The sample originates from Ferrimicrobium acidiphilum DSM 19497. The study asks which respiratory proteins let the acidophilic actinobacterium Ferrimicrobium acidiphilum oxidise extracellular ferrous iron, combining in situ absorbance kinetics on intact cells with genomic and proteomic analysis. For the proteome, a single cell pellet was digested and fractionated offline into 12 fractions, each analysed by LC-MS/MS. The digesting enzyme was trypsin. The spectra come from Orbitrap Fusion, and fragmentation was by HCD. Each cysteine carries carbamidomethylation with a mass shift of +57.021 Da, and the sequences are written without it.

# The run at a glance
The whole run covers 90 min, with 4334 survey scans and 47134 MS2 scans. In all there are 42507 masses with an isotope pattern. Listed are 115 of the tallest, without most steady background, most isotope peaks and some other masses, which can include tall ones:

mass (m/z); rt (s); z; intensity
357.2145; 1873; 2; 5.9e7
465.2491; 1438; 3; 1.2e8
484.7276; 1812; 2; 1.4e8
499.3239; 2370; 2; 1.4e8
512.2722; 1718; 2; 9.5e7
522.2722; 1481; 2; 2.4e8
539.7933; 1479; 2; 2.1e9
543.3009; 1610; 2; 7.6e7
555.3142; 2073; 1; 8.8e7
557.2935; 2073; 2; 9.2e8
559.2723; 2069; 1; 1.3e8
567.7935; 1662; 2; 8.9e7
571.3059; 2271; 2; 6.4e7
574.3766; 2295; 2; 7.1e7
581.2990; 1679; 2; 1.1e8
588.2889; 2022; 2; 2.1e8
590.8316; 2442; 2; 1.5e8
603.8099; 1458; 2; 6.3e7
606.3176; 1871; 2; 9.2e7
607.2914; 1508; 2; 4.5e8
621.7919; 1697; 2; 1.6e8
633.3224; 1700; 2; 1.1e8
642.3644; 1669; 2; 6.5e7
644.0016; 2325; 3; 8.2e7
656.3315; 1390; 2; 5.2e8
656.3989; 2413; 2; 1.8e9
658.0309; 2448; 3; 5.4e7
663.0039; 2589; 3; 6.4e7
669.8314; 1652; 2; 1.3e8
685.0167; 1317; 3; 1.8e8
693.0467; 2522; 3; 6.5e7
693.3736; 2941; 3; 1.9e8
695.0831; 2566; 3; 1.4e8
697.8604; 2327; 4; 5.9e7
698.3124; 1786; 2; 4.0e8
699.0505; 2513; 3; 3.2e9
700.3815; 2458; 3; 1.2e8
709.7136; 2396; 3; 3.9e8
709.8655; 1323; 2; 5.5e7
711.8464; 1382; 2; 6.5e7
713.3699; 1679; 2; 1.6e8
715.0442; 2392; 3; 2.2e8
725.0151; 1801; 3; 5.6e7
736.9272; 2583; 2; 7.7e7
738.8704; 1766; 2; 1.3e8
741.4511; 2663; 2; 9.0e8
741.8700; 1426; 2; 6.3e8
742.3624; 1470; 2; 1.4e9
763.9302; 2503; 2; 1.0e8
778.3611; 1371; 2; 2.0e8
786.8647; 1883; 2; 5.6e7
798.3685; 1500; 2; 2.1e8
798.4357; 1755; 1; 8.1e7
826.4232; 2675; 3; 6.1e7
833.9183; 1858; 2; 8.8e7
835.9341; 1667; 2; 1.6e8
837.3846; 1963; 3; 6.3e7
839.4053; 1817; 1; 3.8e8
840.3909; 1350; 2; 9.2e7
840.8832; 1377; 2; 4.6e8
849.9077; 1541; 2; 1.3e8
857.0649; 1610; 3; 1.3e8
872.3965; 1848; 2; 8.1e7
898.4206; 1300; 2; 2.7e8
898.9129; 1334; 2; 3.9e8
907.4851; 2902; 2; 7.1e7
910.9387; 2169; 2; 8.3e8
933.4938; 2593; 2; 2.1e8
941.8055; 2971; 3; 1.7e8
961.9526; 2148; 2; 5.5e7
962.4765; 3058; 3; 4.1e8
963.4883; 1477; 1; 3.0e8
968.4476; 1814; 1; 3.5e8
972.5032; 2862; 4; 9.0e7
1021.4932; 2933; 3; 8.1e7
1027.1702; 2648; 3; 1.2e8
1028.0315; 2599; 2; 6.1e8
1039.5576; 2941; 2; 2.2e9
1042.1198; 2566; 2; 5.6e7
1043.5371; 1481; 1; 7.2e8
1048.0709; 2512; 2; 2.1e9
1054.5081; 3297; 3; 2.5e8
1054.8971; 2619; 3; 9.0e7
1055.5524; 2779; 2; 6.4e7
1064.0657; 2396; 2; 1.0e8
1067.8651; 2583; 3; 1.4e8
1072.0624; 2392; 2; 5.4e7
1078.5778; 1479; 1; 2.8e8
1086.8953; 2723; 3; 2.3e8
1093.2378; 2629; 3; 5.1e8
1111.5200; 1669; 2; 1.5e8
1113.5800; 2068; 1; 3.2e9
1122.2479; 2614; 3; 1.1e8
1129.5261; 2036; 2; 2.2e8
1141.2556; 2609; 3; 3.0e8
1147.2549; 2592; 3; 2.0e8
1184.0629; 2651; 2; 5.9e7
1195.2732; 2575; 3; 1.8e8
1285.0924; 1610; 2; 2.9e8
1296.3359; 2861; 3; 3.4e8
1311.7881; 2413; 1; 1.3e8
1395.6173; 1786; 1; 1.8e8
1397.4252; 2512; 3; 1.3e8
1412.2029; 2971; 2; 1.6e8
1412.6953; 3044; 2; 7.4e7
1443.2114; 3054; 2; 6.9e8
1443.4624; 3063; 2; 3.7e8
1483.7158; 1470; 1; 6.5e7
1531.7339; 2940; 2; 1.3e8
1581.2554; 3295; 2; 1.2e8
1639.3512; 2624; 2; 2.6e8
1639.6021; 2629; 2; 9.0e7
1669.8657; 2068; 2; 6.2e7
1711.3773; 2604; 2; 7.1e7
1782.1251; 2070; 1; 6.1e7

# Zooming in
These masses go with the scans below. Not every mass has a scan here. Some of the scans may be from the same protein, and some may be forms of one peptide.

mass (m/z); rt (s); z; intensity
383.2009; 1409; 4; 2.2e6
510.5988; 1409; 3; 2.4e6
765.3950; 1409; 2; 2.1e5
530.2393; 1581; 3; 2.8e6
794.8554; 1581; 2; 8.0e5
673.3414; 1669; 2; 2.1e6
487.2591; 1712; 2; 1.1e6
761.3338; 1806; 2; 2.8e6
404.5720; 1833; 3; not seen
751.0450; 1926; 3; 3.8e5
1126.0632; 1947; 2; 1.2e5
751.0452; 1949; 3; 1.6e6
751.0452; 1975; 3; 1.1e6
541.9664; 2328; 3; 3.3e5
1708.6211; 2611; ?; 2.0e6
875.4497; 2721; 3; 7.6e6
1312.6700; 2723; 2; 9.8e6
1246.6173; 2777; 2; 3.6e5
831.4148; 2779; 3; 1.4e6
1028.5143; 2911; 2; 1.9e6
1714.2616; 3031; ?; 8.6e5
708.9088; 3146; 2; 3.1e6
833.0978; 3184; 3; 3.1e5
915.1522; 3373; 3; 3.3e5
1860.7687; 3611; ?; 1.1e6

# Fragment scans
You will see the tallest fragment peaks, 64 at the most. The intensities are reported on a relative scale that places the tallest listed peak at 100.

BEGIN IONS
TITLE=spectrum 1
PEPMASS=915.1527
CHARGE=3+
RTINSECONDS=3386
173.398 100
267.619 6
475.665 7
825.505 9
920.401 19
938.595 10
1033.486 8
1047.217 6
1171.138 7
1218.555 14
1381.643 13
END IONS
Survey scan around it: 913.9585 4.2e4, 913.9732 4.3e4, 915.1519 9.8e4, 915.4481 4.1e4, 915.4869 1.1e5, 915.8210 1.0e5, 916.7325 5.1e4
Peak annotations:
y8: 920.401
y9: 1033.486
y11: 1218.555
y12: 1381.643
b8: 825.505
b9: 938.595
Top candidate: LLAELTALLPDLVYGQIEDSDLADR (0.90)

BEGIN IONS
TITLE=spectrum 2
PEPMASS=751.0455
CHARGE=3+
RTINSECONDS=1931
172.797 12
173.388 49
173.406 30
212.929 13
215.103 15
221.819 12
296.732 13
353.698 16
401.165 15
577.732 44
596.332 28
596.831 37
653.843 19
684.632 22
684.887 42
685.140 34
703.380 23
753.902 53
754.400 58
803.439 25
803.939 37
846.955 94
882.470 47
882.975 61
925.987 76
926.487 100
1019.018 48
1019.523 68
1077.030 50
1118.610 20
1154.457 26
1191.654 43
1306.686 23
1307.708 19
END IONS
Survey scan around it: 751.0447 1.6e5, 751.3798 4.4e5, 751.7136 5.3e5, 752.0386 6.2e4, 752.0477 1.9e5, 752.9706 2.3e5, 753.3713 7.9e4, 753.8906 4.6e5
Peak annotations:
y10: 1191.654
y10(2+): 596.332
y11: 1306.686
y11(2+): 653.843
y12(2+): 703.380
y13(2+): 753.902
y14(2+): 803.439
y15(2+): 846.955
y16(2+): 882.470
y17(2+): 925.987
y19(2+): 1019.018
b2: 215.103
b4: 401.165
y10(2+) 13C: 596.831
y13(2+) 13C: 754.400
y14(2+) 13C: 803.939
y16(2+) 13C: 882.975
y17(2+) 13C: 926.487
y19(2+) 13C: 1019.523
Top candidate: VN[+0.9840]GESASVTVDPAHEIVQ[+0.9840]IQR (0.45); alternatively VN[+0.9840]GESASVTVDPAHEIVQIQ[+0.9840]R (0.40)
Same sequence; the site is what is uncertain.

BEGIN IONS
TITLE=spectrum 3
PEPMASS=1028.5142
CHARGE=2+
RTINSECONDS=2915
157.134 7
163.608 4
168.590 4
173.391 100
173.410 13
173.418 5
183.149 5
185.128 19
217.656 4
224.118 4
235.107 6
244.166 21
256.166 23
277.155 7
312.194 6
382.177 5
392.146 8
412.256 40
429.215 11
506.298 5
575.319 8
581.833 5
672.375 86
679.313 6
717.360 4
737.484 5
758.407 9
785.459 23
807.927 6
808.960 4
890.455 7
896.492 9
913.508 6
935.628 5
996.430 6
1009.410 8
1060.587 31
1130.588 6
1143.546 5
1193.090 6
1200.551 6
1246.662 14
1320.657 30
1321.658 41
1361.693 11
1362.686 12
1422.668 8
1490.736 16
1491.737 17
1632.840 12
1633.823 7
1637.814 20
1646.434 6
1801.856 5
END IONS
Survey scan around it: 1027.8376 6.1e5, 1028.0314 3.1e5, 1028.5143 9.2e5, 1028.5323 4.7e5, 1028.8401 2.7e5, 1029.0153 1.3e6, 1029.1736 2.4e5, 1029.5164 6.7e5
Peak annotations:
y2: 244.166
y4: 412.256
y5: 575.319
y6: 672.375
y7: 785.459
y8: 913.508
y9: 1060.587
y10: 1246.662
y11: 1361.693
y12: 1490.736
y13: 1637.814
b2: 185.128
b3: 256.166
y8-NH3: 896.492
a2: 157.134
int. AY: 235.107
int. AYF: 382.177
int. FED: 392.146
int. PYPA: 429.215
y11 13C: 1362.686
y12 13C: 1491.737
Top candidate: AIAYFEDWFQIPYPAPK (0.99)

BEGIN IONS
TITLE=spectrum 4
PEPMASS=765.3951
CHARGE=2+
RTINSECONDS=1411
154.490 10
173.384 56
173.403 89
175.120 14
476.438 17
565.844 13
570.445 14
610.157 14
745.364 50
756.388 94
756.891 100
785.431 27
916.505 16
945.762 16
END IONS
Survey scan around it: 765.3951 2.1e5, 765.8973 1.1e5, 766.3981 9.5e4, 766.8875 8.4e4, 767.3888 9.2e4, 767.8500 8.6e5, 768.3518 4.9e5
Peak annotations:
y1: 175.120
y6: 785.431
b6: 745.364
precursor-H2O(2+): 756.388
precursor-NH3(2+): 756.891
Top candidate: YRNPVDPLDERR (0.60)

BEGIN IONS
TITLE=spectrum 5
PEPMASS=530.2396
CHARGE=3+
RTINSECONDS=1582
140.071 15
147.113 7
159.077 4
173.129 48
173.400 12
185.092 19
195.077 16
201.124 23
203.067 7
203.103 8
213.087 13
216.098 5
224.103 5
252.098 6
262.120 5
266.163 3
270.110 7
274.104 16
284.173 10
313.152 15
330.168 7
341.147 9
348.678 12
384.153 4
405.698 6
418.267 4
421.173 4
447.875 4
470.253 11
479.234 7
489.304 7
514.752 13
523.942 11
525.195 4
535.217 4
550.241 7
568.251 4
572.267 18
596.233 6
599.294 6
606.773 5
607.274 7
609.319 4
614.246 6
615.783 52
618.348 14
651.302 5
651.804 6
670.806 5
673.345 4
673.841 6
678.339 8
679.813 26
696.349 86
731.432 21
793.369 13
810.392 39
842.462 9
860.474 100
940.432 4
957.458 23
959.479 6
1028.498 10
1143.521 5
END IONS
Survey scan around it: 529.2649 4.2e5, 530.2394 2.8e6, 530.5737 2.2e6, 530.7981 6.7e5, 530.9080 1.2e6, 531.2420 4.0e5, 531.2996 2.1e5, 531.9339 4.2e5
Peak annotations:
y1: 147.113
y2: 284.173
y3: 470.253
y4: 599.294
y5: 696.349
y5(2+): 348.678
y6: 810.392
y6(2+): 405.698
y7: 957.458
y7(2+): 479.234
y8: 1028.498
y8(2+): 514.752
y9: 1143.521
y9(2+): 572.267
y10(2+): 615.783
y11(2+): 651.302
y12(2+): 679.813
y2-H2O: 266.163
y5-H2O: 678.339
y6-NH3: 793.369
y7-NH3: 940.432
y10-H2O(2+): 606.773
y10-NH3(2+): 607.274
y12-H2O(2+): 670.806
b2-H2O: 213.087
b3-H2O: 270.110
b4-H2O: 341.147
b7-H2O: 614.246
a2: 203.103
int. TG: 159.077
int. SD: 203.067
int. GAS: 216.098
int. FN: 262.120
int. ASD: 274.104
int. SDAF: 421.173
int. PEWH: 550.241
y11(2+) 13C: 651.804
Top candidate: ETGASDAFNPEWHK (0.99)

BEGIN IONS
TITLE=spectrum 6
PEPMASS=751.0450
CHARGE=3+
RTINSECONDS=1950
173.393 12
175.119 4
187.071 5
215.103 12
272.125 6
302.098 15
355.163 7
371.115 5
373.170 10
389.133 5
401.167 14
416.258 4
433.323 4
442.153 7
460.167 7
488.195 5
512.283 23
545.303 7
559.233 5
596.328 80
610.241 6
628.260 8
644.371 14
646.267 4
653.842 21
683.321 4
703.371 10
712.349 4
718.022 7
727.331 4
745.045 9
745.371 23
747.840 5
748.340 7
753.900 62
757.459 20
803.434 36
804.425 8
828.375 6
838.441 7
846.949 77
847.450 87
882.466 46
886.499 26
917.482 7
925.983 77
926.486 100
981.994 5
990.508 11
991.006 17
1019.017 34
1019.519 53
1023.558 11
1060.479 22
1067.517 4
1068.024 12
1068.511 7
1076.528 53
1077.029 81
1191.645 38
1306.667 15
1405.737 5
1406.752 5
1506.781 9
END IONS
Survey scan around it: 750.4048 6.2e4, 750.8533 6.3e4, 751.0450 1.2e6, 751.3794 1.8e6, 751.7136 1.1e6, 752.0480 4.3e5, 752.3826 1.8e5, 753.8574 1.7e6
Peak annotations:
y1: 175.119
y3: 416.258
y4: 545.303
y5: 644.371
y6: 757.459
y7: 886.499
y8: 1023.558
y8(2+): 512.283
y10: 1191.645
y10(2+): 596.328
y11: 1306.667
y11(2+): 653.842
y12: 1405.737
y12(2+): 703.371
y13: 1506.781
y13(2+): 753.900
y14(2+): 803.434
y15(2+): 846.949
y16(2+): 882.466
y17(2+): 925.983
y18(2+): 990.508
y19(2+): 1019.017
y20(2+): 1076.528
y20(3+): 718.022
b2: 215.103
b3: 272.125
b4: 401.167
b5: 488.195
b6: 559.233
b7: 646.267
b11: 1060.479
b14(2+): 683.321
b15(2+): 747.840
y15-NH3(2+): 838.441
y17-NH3(2+): 917.482
y18-NH3(2+): 981.994
y20-H2O(2+): 1067.517
y20-NH3(2+): 1068.024
b7-H2O: 628.260
b8-H2O: 727.331
b9-H2O: 828.375
a4: 373.170
precursor-H2O(3+): 745.045
precursor-NH3(3+): 745.371
int. GE: 187.071
int. N[+0.9840]GE: 302.098
int. N[+0.9840]GES: 389.133
b15(2+) 13C: 748.340
y15(2+) 13C: 847.450
y17(2+) 13C: 926.486
y18(2+) 13C: 991.006
y19(2+) 13C: 1019.519
y20(2+) 13C: 1077.029
y12 13C: 1406.752
Top candidate: VN[+0.9840]GESASVTVDPAHEIVQ[+0.9840]IQR (0.85); alternatively VN[+0.9840]GESASVTVDPAHEIVQIQ[+0.9840]R (0.15)
Same sequence; the site is what is uncertain.

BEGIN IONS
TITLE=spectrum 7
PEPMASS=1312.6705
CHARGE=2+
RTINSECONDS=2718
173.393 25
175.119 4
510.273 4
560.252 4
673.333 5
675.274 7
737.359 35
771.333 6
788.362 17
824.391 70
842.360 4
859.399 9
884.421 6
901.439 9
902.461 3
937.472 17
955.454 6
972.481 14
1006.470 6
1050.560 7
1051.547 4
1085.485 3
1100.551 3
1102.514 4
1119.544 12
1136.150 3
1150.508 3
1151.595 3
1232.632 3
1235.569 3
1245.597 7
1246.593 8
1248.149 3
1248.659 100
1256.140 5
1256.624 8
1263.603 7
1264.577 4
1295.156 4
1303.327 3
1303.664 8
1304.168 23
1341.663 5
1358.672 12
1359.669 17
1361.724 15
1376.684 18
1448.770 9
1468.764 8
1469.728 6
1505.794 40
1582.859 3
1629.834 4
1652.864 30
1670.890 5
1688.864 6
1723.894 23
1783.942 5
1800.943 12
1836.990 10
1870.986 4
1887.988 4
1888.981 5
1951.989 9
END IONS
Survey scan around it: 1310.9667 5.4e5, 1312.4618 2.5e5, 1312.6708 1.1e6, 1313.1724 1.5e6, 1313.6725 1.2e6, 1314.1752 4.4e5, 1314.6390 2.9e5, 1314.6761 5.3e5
Peak annotations:
y1: 175.119
y6: 737.359
y7: 824.391
y8: 937.472
y9: 1050.560
y10: 1151.595
y11: 1248.659
y12: 1361.724
y13: 1448.770
y14: 1505.794
y15: 1652.864
y16: 1723.894
y17: 1836.990
y18: 1951.989
y23(2+): 1256.140
b5: 510.273
b6: 673.333
b7: 788.362
b8: 901.439
b9: 972.481
b10: 1119.544
b12: 1263.603
b13: 1376.684
b17: 1800.943
b18: 1887.988
b7-NH3: 771.333
b8-NH3: 884.421
b9-NH3: 955.454
b10-NH3: 1102.514
b12-H2O: 1245.597
b13-H2O: 1358.672
b13-NH3: 1359.669
b17-NH3: 1783.942
b18-NH3: 1870.986
precursor-H2O(2+): 1303.664
precursor-NH3(2+): 1304.168
int. PANNYD: 675.274
b12-H2O 13C: 1246.593
b18 13C: 1888.981
Top candidate: LPANNYDLAFGSLPTLISPSSYQR (0.99)

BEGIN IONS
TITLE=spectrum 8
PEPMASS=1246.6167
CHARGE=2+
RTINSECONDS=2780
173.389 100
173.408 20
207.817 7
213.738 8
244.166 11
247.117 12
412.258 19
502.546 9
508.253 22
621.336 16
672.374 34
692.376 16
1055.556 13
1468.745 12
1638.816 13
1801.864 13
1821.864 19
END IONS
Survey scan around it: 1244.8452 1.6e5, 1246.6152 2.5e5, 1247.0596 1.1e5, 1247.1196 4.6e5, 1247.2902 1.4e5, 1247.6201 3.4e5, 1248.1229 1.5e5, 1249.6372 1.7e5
Compared with scan 3, this peptide measures about 436.20 Da heavier. The peaks in common include that scan's y2, y4 and y6. Moved by the same mass: scan 3's b2 to 621.336 (b6 here), b3 to 692.376 (b7 here).
Peak annotations:
y2: 244.166
y4: 412.258
y6: 672.374
b5: 508.253
b6: 621.336
b7: 692.376
Top candidate: VAQ[+0.9840]HAIAYFEDWFQIPYPAPK (0.80)

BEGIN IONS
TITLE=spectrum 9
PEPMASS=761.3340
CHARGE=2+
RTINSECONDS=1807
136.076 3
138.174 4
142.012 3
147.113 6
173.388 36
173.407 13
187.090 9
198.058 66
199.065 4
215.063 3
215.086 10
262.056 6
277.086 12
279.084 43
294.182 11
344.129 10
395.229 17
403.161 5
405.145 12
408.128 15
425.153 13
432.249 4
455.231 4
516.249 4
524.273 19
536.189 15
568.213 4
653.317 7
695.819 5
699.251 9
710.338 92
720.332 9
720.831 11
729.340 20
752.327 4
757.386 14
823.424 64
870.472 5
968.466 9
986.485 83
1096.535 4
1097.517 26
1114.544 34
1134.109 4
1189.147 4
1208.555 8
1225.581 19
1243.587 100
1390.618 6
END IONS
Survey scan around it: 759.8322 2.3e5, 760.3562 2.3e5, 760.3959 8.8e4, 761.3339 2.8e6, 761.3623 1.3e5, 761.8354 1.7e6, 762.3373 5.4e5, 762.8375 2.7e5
Peak annotations:
y1: 147.113
y2: 294.182
y3: 395.229
y4: 524.273
y5: 653.317
y6: 710.338
y7: 823.424
y8: 986.485
y9: 1114.544
y10: 1243.587
y11: 1390.618
y11(2+): 695.819
b2: 279.084
b3: 408.128
b4: 536.189
b5: 699.251
y8-H2O: 968.466
y9-H2O: 1096.535
y9-NH3: 1097.517
y10-H2O: 1225.581
b2-CH4SO: 215.086
b3-CH4SO: 344.129
precursor-CH4SO(2+): 729.340
precursor-H2O(2+): 752.327
int. M[+15.9949]E: 277.086
int. M[+15.9949]EQ: 405.145
int. M[+15.9949]EQY: 568.213
Y immonium: 136.076
Top candidate: MM[+15.9949]EQYLGEETFK (0.98)

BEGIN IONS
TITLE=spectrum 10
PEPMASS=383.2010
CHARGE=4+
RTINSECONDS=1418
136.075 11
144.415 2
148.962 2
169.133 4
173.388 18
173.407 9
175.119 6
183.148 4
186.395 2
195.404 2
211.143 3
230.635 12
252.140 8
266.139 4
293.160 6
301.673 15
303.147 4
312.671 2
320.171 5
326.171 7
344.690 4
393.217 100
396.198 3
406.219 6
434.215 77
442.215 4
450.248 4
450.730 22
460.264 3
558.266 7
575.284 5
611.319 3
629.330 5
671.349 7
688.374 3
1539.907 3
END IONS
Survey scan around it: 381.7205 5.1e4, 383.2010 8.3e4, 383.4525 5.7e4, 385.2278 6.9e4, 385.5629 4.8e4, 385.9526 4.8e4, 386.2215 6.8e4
Peak annotations:
y1: 175.119
y3: 460.264
y3(2+): 230.635
y4: 575.284
y5: 688.374
y5(2+): 344.690
y6(2+): 393.217
y7(2+): 450.730
b2: 320.171
b3: 434.215
b4(2+): 266.139
y4-NH3: 558.266
y5-NH3: 671.349
y7-NH3(2+): 442.215
b2-NH3: 303.147
a3: 406.219
int. PL-CO: 183.148
int. PL: 211.143
int. DPL: 326.171
int. PLDER: 611.319
Y immonium: 136.075
Top candidate: YRNPVDPLDERR (0.99)

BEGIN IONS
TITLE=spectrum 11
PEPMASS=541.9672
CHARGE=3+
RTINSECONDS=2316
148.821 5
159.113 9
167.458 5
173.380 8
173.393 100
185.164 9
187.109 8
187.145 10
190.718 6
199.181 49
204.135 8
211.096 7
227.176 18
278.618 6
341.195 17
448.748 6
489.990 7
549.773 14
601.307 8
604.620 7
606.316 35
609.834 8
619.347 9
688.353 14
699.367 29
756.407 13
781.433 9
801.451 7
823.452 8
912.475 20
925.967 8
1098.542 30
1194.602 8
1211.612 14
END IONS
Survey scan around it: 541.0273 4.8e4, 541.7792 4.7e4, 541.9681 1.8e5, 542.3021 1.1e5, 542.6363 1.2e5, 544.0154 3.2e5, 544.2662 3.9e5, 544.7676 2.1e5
Peak annotations:
y2: 204.135
y3: 341.195
y7: 781.433
y8: 912.475
y10: 1098.542
y10(2+): 549.773
y11(2+): 606.316
y13(2+): 699.367
b2: 227.176
y2-NH3: 187.109
y11-NH3: 1194.602
a2: 199.181
Top candidate: IISVLGEMNNVIHGK (0.99)

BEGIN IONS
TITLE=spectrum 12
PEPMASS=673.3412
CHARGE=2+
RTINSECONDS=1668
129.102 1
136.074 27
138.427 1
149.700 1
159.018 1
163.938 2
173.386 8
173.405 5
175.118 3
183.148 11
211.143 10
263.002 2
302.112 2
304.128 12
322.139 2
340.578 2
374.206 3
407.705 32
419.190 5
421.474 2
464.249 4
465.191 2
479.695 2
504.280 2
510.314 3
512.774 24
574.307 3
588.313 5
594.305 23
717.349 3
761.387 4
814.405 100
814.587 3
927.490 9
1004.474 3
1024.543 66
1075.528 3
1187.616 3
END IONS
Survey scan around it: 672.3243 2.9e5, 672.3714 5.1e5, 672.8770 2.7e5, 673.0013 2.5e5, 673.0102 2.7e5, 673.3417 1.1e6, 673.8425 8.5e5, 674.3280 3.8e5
Peak annotations:
y1: 175.118
y5: 588.313
y6: 717.349
y7: 814.405
y7(2+): 407.705
y8: 927.490
y8(2+): 464.249
y9: 1024.543
y9(2+): 512.774
y10: 1187.616
y10(2+): 594.305
b3: 322.139
b4: 419.190
b3-H2O: 304.128
int. PL-CO: 183.148
int. PL: 211.143
int. YPL: 374.206
Y immonium: 136.074
Top candidate: GTYPLPEAQVDR (0.99)

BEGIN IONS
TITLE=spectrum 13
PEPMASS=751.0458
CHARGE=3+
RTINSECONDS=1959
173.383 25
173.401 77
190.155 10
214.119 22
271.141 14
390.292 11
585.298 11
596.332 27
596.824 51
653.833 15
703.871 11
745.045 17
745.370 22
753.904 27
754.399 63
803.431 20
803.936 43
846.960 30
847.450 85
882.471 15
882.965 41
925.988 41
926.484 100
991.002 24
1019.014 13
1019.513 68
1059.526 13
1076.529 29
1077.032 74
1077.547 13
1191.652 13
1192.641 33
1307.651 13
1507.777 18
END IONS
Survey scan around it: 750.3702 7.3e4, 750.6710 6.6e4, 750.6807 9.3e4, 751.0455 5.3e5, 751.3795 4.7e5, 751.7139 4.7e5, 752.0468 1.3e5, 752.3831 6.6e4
Peak annotations:
y10: 1192.641
y10(2+): 596.824
y11: 1307.651
y12(2+): 703.871
y13: 1507.777
y13(2+): 754.399
y14(2+): 803.936
y15(2+): 847.450
y16(2+): 882.965
y17(2+): 926.484
y18(2+): 991.002
y19(2+): 1019.513
y20(2+): 1076.529
b2: 214.119
b3: 271.141
precursor-H2O(3+): 745.045
precursor-NH3(3+): 745.370
Top candidate: VNGESASVTVDPAHEIVQ[+0.9840]IQ[+0.9840]R (0.85)

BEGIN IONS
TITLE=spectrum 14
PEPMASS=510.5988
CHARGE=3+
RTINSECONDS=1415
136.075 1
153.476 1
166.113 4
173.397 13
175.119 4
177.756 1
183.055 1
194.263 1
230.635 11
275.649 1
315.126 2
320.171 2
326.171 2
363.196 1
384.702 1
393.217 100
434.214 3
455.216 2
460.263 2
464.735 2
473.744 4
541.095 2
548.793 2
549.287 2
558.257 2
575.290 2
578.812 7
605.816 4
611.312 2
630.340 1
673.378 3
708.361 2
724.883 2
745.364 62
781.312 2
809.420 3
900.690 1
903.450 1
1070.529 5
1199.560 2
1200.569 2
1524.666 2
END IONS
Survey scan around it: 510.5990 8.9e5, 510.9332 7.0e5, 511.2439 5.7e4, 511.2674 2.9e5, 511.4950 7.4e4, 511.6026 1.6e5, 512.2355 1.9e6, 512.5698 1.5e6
Same neutral mass as scan 10, at another charge and at about the same time. The peaks in common include that scan's b2, b3, y1, y3, y3(2+), y4 and y6(2+).
Peak annotations:
y1: 175.119
y2(2+): 166.113
y3: 460.263
y3(2+): 230.635
y4: 575.290
y6(2+): 393.217
y9(2+): 548.793
y10(2+): 605.816
b2: 320.171
b3: 434.214
b5: 630.340
b6: 745.364
b9: 1070.529
b10: 1199.560
y4-NH3: 558.257
y6-NH3(2+): 384.702
int. DPL: 326.171
int. PLDE: 455.216
int. PLDER: 611.312
Y immonium: 136.075
b10 13C: 1200.569
Top candidate: YRNPVDPLDERR (0.99)

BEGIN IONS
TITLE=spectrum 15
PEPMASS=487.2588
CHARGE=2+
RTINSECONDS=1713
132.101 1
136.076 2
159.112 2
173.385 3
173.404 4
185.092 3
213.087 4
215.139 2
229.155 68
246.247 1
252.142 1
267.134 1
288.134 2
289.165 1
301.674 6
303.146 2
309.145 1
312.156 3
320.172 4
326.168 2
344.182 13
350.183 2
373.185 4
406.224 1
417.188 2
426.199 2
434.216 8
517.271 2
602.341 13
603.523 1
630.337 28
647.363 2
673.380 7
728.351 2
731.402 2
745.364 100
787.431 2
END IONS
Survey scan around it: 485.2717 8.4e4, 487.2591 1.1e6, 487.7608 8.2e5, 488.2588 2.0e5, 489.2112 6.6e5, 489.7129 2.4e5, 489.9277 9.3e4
Relative to scan 14, the neutral mass is about 556.27 Da lighter. Shared peaks include that scan's b2, b3, b5 and b6.
Peak annotations:
y1: 132.101
y2: 229.155
y3: 344.182
b2: 320.172
b3: 434.216
b5: 630.337
b6: 745.364
b6(2+): 373.185
y3-H2O: 326.168
b2-NH3: 303.146
b3-NH3: 417.188
a3: 406.224
a5: 602.341
int. DP-CO: 185.092
int. DP: 213.087
int. PVD: 312.156
int. NPVD: 426.199
Y immonium: 136.076
Top candidate: YRNPVDPL (0.98)

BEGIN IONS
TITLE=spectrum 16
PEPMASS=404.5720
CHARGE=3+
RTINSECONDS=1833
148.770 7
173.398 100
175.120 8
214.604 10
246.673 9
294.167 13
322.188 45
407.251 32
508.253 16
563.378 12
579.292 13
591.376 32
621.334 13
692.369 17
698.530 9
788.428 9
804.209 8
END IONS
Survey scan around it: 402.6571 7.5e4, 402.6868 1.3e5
Peak annotations:
y1: 175.120
y2: 322.188
y4: 508.253
y5: 621.334
y6: 692.369
b2: 294.167
b3: 407.251
b5: 591.376
y7-NH3: 788.428
a5: 563.378
Top candidate: RHLLALADFR (0.99)

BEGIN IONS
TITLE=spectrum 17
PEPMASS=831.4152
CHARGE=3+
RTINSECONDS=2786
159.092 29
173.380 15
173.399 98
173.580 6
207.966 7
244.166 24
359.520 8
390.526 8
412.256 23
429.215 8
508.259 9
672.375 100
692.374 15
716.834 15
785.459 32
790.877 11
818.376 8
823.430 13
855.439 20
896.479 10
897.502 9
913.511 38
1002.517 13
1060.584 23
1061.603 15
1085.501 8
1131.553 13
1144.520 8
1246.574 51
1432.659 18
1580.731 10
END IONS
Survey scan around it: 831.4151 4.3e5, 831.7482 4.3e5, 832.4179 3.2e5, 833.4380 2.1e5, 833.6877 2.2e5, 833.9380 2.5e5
Relative to scan 3, this peptide measures about 436.21 Da heavier. Shared peaks include scan 3's y2, y4, y6, y7, y8 and y9. Shifted by that mass: scan 3's b3 to 692.374 (b7 here).
Peak annotations:
y2: 244.166
y4: 412.256
y6: 672.375
y7: 785.459
y8: 913.511
y9: 1060.584
b5: 508.259
b7: 692.374
b8: 855.439
b9: 1002.517
b10: 1131.553
b11: 1246.574
b12: 1432.659
b12(2+): 716.834
int. PYPA: 429.215
W immonium: 159.092
Top candidate: VAQ[+0.9840]HAIAYFEDWFQIPYPAPK (0.90)

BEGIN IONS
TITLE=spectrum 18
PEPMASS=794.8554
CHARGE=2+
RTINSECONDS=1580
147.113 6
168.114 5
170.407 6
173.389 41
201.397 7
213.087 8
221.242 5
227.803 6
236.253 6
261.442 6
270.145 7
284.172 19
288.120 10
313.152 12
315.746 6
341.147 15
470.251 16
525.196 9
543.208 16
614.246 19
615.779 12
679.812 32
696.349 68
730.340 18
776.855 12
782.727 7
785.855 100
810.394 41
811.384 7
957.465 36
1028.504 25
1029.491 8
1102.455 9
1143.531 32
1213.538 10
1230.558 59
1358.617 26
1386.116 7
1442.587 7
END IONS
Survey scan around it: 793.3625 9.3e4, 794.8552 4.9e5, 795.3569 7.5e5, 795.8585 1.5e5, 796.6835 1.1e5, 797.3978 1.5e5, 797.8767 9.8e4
Same neutral mass as scan 5, at another charge and at about the same time. Shared peaks include scan 5's y3, y5, y6, y7, y8, y9, y10(2+) and y12(2+).
Peak annotations:
y1: 147.113
y2: 284.172
y3: 470.251
y5: 696.349
y6: 810.394
y7: 957.465
y8: 1028.504
y9: 1143.531
y10: 1230.558
y10(2+): 615.779
y12: 1358.617
y12(2+): 679.812
y13(2+): 730.340
b3: 288.120
b13: 1442.587
y10-NH3: 1213.538
b2-H2O: 213.087
b4-H2O: 341.147
b6-H2O: 543.208
b7-H2O: 614.246
precursor-H2O(2+): 785.855
Top candidate: ETGASDAFNPEWHK (0.99)

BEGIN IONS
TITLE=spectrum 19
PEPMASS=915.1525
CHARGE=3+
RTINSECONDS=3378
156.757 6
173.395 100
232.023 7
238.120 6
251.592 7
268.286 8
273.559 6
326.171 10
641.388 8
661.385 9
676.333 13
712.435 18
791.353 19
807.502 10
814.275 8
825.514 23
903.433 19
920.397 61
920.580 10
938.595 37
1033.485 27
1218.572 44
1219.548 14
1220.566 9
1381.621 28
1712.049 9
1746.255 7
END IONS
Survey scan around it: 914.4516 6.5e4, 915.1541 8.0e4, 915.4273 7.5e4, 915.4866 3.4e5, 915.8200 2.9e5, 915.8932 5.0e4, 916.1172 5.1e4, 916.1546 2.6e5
The same precursor as scan 1 and at about the same time. Shared peaks include that scan's b8, b9, y8, y9, y11 and y12.
Peak annotations:
y6: 676.333
y7: 791.353
y8: 920.397
y9: 1033.485
y11: 1218.572
y12: 1381.621
y16(2+): 903.433
b6: 641.388
b7: 712.435
b8: 825.514
b9: 938.595
b8-H2O: 807.502
b9-H2O: 920.580
int. LPD: 326.171
Top candidate: LLAELTALLPDLVYGQIEDSDLADR (0.90)

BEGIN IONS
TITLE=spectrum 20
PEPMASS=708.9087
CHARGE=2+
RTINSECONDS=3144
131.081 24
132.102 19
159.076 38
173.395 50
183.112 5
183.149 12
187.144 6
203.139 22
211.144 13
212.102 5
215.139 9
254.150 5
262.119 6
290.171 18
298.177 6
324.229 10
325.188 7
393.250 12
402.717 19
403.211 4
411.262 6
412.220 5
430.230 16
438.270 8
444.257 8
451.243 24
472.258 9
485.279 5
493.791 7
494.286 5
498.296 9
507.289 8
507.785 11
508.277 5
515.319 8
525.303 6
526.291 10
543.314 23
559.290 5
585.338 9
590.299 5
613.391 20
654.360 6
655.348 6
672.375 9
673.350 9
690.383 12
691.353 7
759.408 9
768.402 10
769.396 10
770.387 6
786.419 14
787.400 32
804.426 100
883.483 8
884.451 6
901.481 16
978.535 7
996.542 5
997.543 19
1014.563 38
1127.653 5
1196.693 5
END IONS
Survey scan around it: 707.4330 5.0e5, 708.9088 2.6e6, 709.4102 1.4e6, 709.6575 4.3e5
Peak annotations:
y1: 132.102
y2: 203.139
y3: 290.171
y6: 613.391
b2: 215.139
b4: 430.230
b5: 543.314
b6: 690.383
b7: 804.426
b8: 901.481
b9: 1014.563
b10: 1127.653
b3-H2O: 298.177
b4-H2O: 412.220
b5-H2O: 525.303
b5-NH3: 526.291
b6-H2O: 672.375
b6-NH3: 673.350
b7-H2O: 786.419
b7-NH3: 787.400
b8-NH3: 884.451
b9-NH3: 997.543
a2: 187.144
a5: 515.319
int. SA-CO: 131.081
int. SA: 159.076
int. PL-CO: 183.149
int. PL: 211.144
int. NP: 212.102
int. FN: 262.119
int. PLI: 324.229
int. NPL: 325.188
int. PLIS: 411.262
int. NPLI: 438.270
int. IFNP: 472.258
Top candidate: LTTNIFNPLISAL (0.99)

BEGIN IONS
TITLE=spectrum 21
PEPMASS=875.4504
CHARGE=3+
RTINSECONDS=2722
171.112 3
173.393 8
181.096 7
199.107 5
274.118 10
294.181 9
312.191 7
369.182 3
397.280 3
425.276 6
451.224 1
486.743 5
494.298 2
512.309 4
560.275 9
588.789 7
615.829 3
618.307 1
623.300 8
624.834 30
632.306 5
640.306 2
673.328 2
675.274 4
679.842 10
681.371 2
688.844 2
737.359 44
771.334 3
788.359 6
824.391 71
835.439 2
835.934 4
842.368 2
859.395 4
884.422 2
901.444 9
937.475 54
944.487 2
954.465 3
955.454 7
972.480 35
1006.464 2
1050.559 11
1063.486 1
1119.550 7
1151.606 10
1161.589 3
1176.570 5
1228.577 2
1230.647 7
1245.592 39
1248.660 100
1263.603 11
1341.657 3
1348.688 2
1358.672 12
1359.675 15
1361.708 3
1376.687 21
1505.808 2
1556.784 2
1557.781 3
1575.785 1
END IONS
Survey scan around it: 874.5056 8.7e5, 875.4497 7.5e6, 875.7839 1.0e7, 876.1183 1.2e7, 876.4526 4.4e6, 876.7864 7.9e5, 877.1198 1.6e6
The same neutral mass as scan 7, in a different charge state and at about the same time. Recurring here: that scan's b13, y6, y7, y8, y9, y10, y11 and y14.
Peak annotations:
y5: 640.306
y6: 737.359
y6(2+): 369.182
y7: 824.391
y8: 937.475
y9: 1050.559
y10: 1151.606
y11: 1248.660
y11(2+): 624.834
y12(2+): 681.371
y14: 1505.808
b6: 673.328
b7: 788.359
b8: 901.444
b9: 972.480
b10: 1119.550
b11: 1176.570
b12: 1263.603
b13: 1376.687
y11-H2O: 1230.647
y11-H2O(2+): 615.829
b7-NH3: 771.334
b8-NH3: 884.422
b9-H2O: 954.465
b9-NH3: 955.454
b12-H2O: 1245.592
b13-H2O: 1358.672
b15-H2O: 1556.784
a9: 944.487
a13: 1348.688
int. PT-CO: 171.112
int. PT-H2O: 181.096
int. PT: 199.107
int. LPT-H2O: 294.181
int. LPT: 312.191
int. LPTL: 425.276
int. PTLIS: 512.309
int. PANNYD: 675.274
b13-H2O 13C: 1359.675
b15-H2O 13C: 1557.781
Top candidate: LPANNYDLAFGSLPTLISPSSYQR (0.90); alternatively PLANNYDLAFGSLPTLISPSSYQR (0.05)
These differ by one swap of neighbours.

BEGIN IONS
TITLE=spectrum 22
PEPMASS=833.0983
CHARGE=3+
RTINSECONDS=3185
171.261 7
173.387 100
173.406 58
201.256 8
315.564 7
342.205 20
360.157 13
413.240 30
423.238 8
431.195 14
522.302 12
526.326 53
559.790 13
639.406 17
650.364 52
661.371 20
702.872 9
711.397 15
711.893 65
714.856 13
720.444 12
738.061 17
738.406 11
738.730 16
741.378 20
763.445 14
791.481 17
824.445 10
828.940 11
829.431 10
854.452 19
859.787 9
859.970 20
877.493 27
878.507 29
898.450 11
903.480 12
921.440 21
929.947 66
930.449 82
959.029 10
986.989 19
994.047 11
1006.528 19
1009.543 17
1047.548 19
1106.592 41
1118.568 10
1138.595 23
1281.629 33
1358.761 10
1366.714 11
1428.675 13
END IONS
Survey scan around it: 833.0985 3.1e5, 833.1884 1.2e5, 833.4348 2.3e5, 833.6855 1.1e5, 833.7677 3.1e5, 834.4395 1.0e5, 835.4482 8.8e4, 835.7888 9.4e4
Peak annotations:
y3: 423.238
y4: 522.302
y6: 650.364
y7: 763.445
y8: 877.493
y9: 1006.528
y12: 1281.629
y13: 1428.675
y13(2+): 714.856
y17(2+): 929.947
b3: 342.205
b5: 526.326
b6: 639.406
y14-H2O(2+): 741.378
y17-NH3(2+): 921.440
int. PDF: 360.157
int. DLLA: 413.240
int. PDFA: 431.195
y17(2+) 13C: 930.449
Top candidate: LDLLAIPDFAFGAM[+15.9949]ENLGAVTFR (0.98)

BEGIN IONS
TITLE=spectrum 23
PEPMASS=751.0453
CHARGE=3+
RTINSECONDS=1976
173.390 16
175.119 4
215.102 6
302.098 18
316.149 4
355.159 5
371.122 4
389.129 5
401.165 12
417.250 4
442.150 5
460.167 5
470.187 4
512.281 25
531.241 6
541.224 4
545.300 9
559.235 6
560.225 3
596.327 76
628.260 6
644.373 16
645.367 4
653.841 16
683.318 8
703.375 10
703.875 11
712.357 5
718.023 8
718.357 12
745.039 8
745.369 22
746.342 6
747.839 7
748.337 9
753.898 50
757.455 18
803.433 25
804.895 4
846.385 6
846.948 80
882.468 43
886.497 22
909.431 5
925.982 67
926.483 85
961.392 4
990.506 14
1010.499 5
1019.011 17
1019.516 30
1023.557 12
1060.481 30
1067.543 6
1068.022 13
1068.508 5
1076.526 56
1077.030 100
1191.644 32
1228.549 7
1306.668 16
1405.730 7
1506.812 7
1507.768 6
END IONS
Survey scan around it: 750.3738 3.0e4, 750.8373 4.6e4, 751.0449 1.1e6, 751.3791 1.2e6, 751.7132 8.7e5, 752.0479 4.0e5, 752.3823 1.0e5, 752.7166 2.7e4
Same precursor as scan 6 and at about the same time. A modification may sit on another residue here, which would move the fragments between the two sites. Recurring here: scan 6's y14(2+), y15(2+), y16(2+), y17(2+), y18(2+), y19(2+), y20(2+) and y20(3+).
Peak annotations:
y1: 175.119
y3: 417.250
y4: 545.300
y5: 644.373
y6: 757.455
y7: 886.497
y8: 1023.557
y8(2+): 512.281
y10: 1191.644
y10(2+): 596.327
y11: 1306.668
y11(2+): 653.841
y12: 1405.730
y12(2+): 703.375
y13(2+): 753.898
y14(2+): 803.433
y15(2+): 846.948
y16(2+): 882.468
y17(2+): 925.982
y18(2+): 990.506
y19(2+): 1019.011
y20(2+): 1076.526
y20(3+): 718.023
b2: 215.102
b4: 401.165
b6: 559.235
b9: 846.385
b11: 1060.481
b14(2+): 683.318
b15(2+): 747.839
y19-NH3(2+): 1010.499
y20-NH3(2+): 1068.022
b5-H2O: 470.187
b6-H2O: 541.224
b7-H2O: 628.260
b18-NH3(2+): 909.431
a6: 531.241
precursor-H2O(3+): 745.039
precursor-NH3(3+): 745.369
int. N[+0.9840]GE: 302.098
int. TVD: 316.149
int. N[+0.9840]GES: 389.129
y12(2+) 13C: 703.875
y20(3+) 13C: 718.357
b15(2+) 13C: 748.337
y17(2+) 13C: 926.483
y19(2+) 13C: 1019.516
y20(2+) 13C: 1077.030
Top candidate: VN[+0.9840]GESASVTVDPAHEIVQIQ[+0.9840]R (0.65); alternatively VN[+0.9840]GESASVTVDPAHEIVQ[+0.9840]IQR (0.30)
Same sequence; the site is what is uncertain.

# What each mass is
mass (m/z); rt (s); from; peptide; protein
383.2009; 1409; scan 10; YRNPVDPLDERR; pepN
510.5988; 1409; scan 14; YRNPVDPLDERR; pepN
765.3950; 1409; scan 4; YRNPVDPLDERR (uncertain); pepN, if the peptide is right
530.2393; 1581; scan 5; ETGASDAFNPEWHK; pepN
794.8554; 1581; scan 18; ETGASDAFNPEWHK; pepN
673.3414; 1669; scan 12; GTYPLPEAQVDR; ATPase family associated with various cellular activities (AAA) (A0A0D8FXS8)
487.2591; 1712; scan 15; YRNPVDPL; pepN
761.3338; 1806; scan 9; MM[+15.9949]EQYLGEETFK; pepN
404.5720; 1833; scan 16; RHLLALADFR; pepN
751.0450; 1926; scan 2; VN[+0.9840]GESASVTVDPAHEIVQ[+0.9840]IQR (site uncertain); pepN
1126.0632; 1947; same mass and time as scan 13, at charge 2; VNGESASVTVDPAHEIVQ[+0.9840]IQ[+0.9840]R; pepN
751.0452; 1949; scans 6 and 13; VNGESASVTVDPAHEIVQ[+0.9840]IQ[+0.9840]R; pepN
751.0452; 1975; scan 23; VN[+0.9840]GESASVTVDPAHEIVQIQ[+0.9840]R (site uncertain); pepN
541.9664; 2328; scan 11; IISVLGEMNNVIHGK; ATPase family associated with various cellular activities (AAA) (A0A0D8FXS8)
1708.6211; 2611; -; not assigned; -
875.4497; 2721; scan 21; LPANNYDLAFGSLPTLISPSSYQR; pepN
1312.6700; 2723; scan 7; LPANNYDLAFGSLPTLISPSSYQR; pepN
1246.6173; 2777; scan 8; VAQ[+0.9840]HAIAYFEDWFQIPYPAPK (uncertain); pepN, if the peptide is right
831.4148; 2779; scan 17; VAQ[+0.9840]HAIAYFEDWFQIPYPAPK; pepN
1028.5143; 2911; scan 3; AIAYFEDWFQIPYPAPK; pepN
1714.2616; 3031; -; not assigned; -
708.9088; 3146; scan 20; LTTNIFNPLISAL; pepN
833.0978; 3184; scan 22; LDLLAIPDFAFGAM[+15.9949]ENLGAVTFR; pepN
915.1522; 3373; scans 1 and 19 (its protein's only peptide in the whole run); LLAELTALLPDLVYGQIEDSDLADR; Uncharacterized protein (A0A0D8FRD7) (rests on one peptide)
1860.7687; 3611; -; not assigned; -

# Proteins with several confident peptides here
- Scans 2, 3, 5, 6, 7, 9, 10, 13, 14, 15, 16, 17, 18, 20, 21, 22 and 23: 11 peptides of Aminopeptidase (pepN, A0A0D8FXE1). These scans cover residues 62-82, 233-276, 331-344, 395-406, 615-627, 705-725 and 778-801 of its 847 residues. Scans 4 and 8 may belong here too.
- Scans 11 and 12: 2 peptides of ATPase family associated with various cellular activities (AAA) (FEAC_03280, A0A0D8FXS8). These scans cover residues 12-26 and 158-169 of its 325 residues.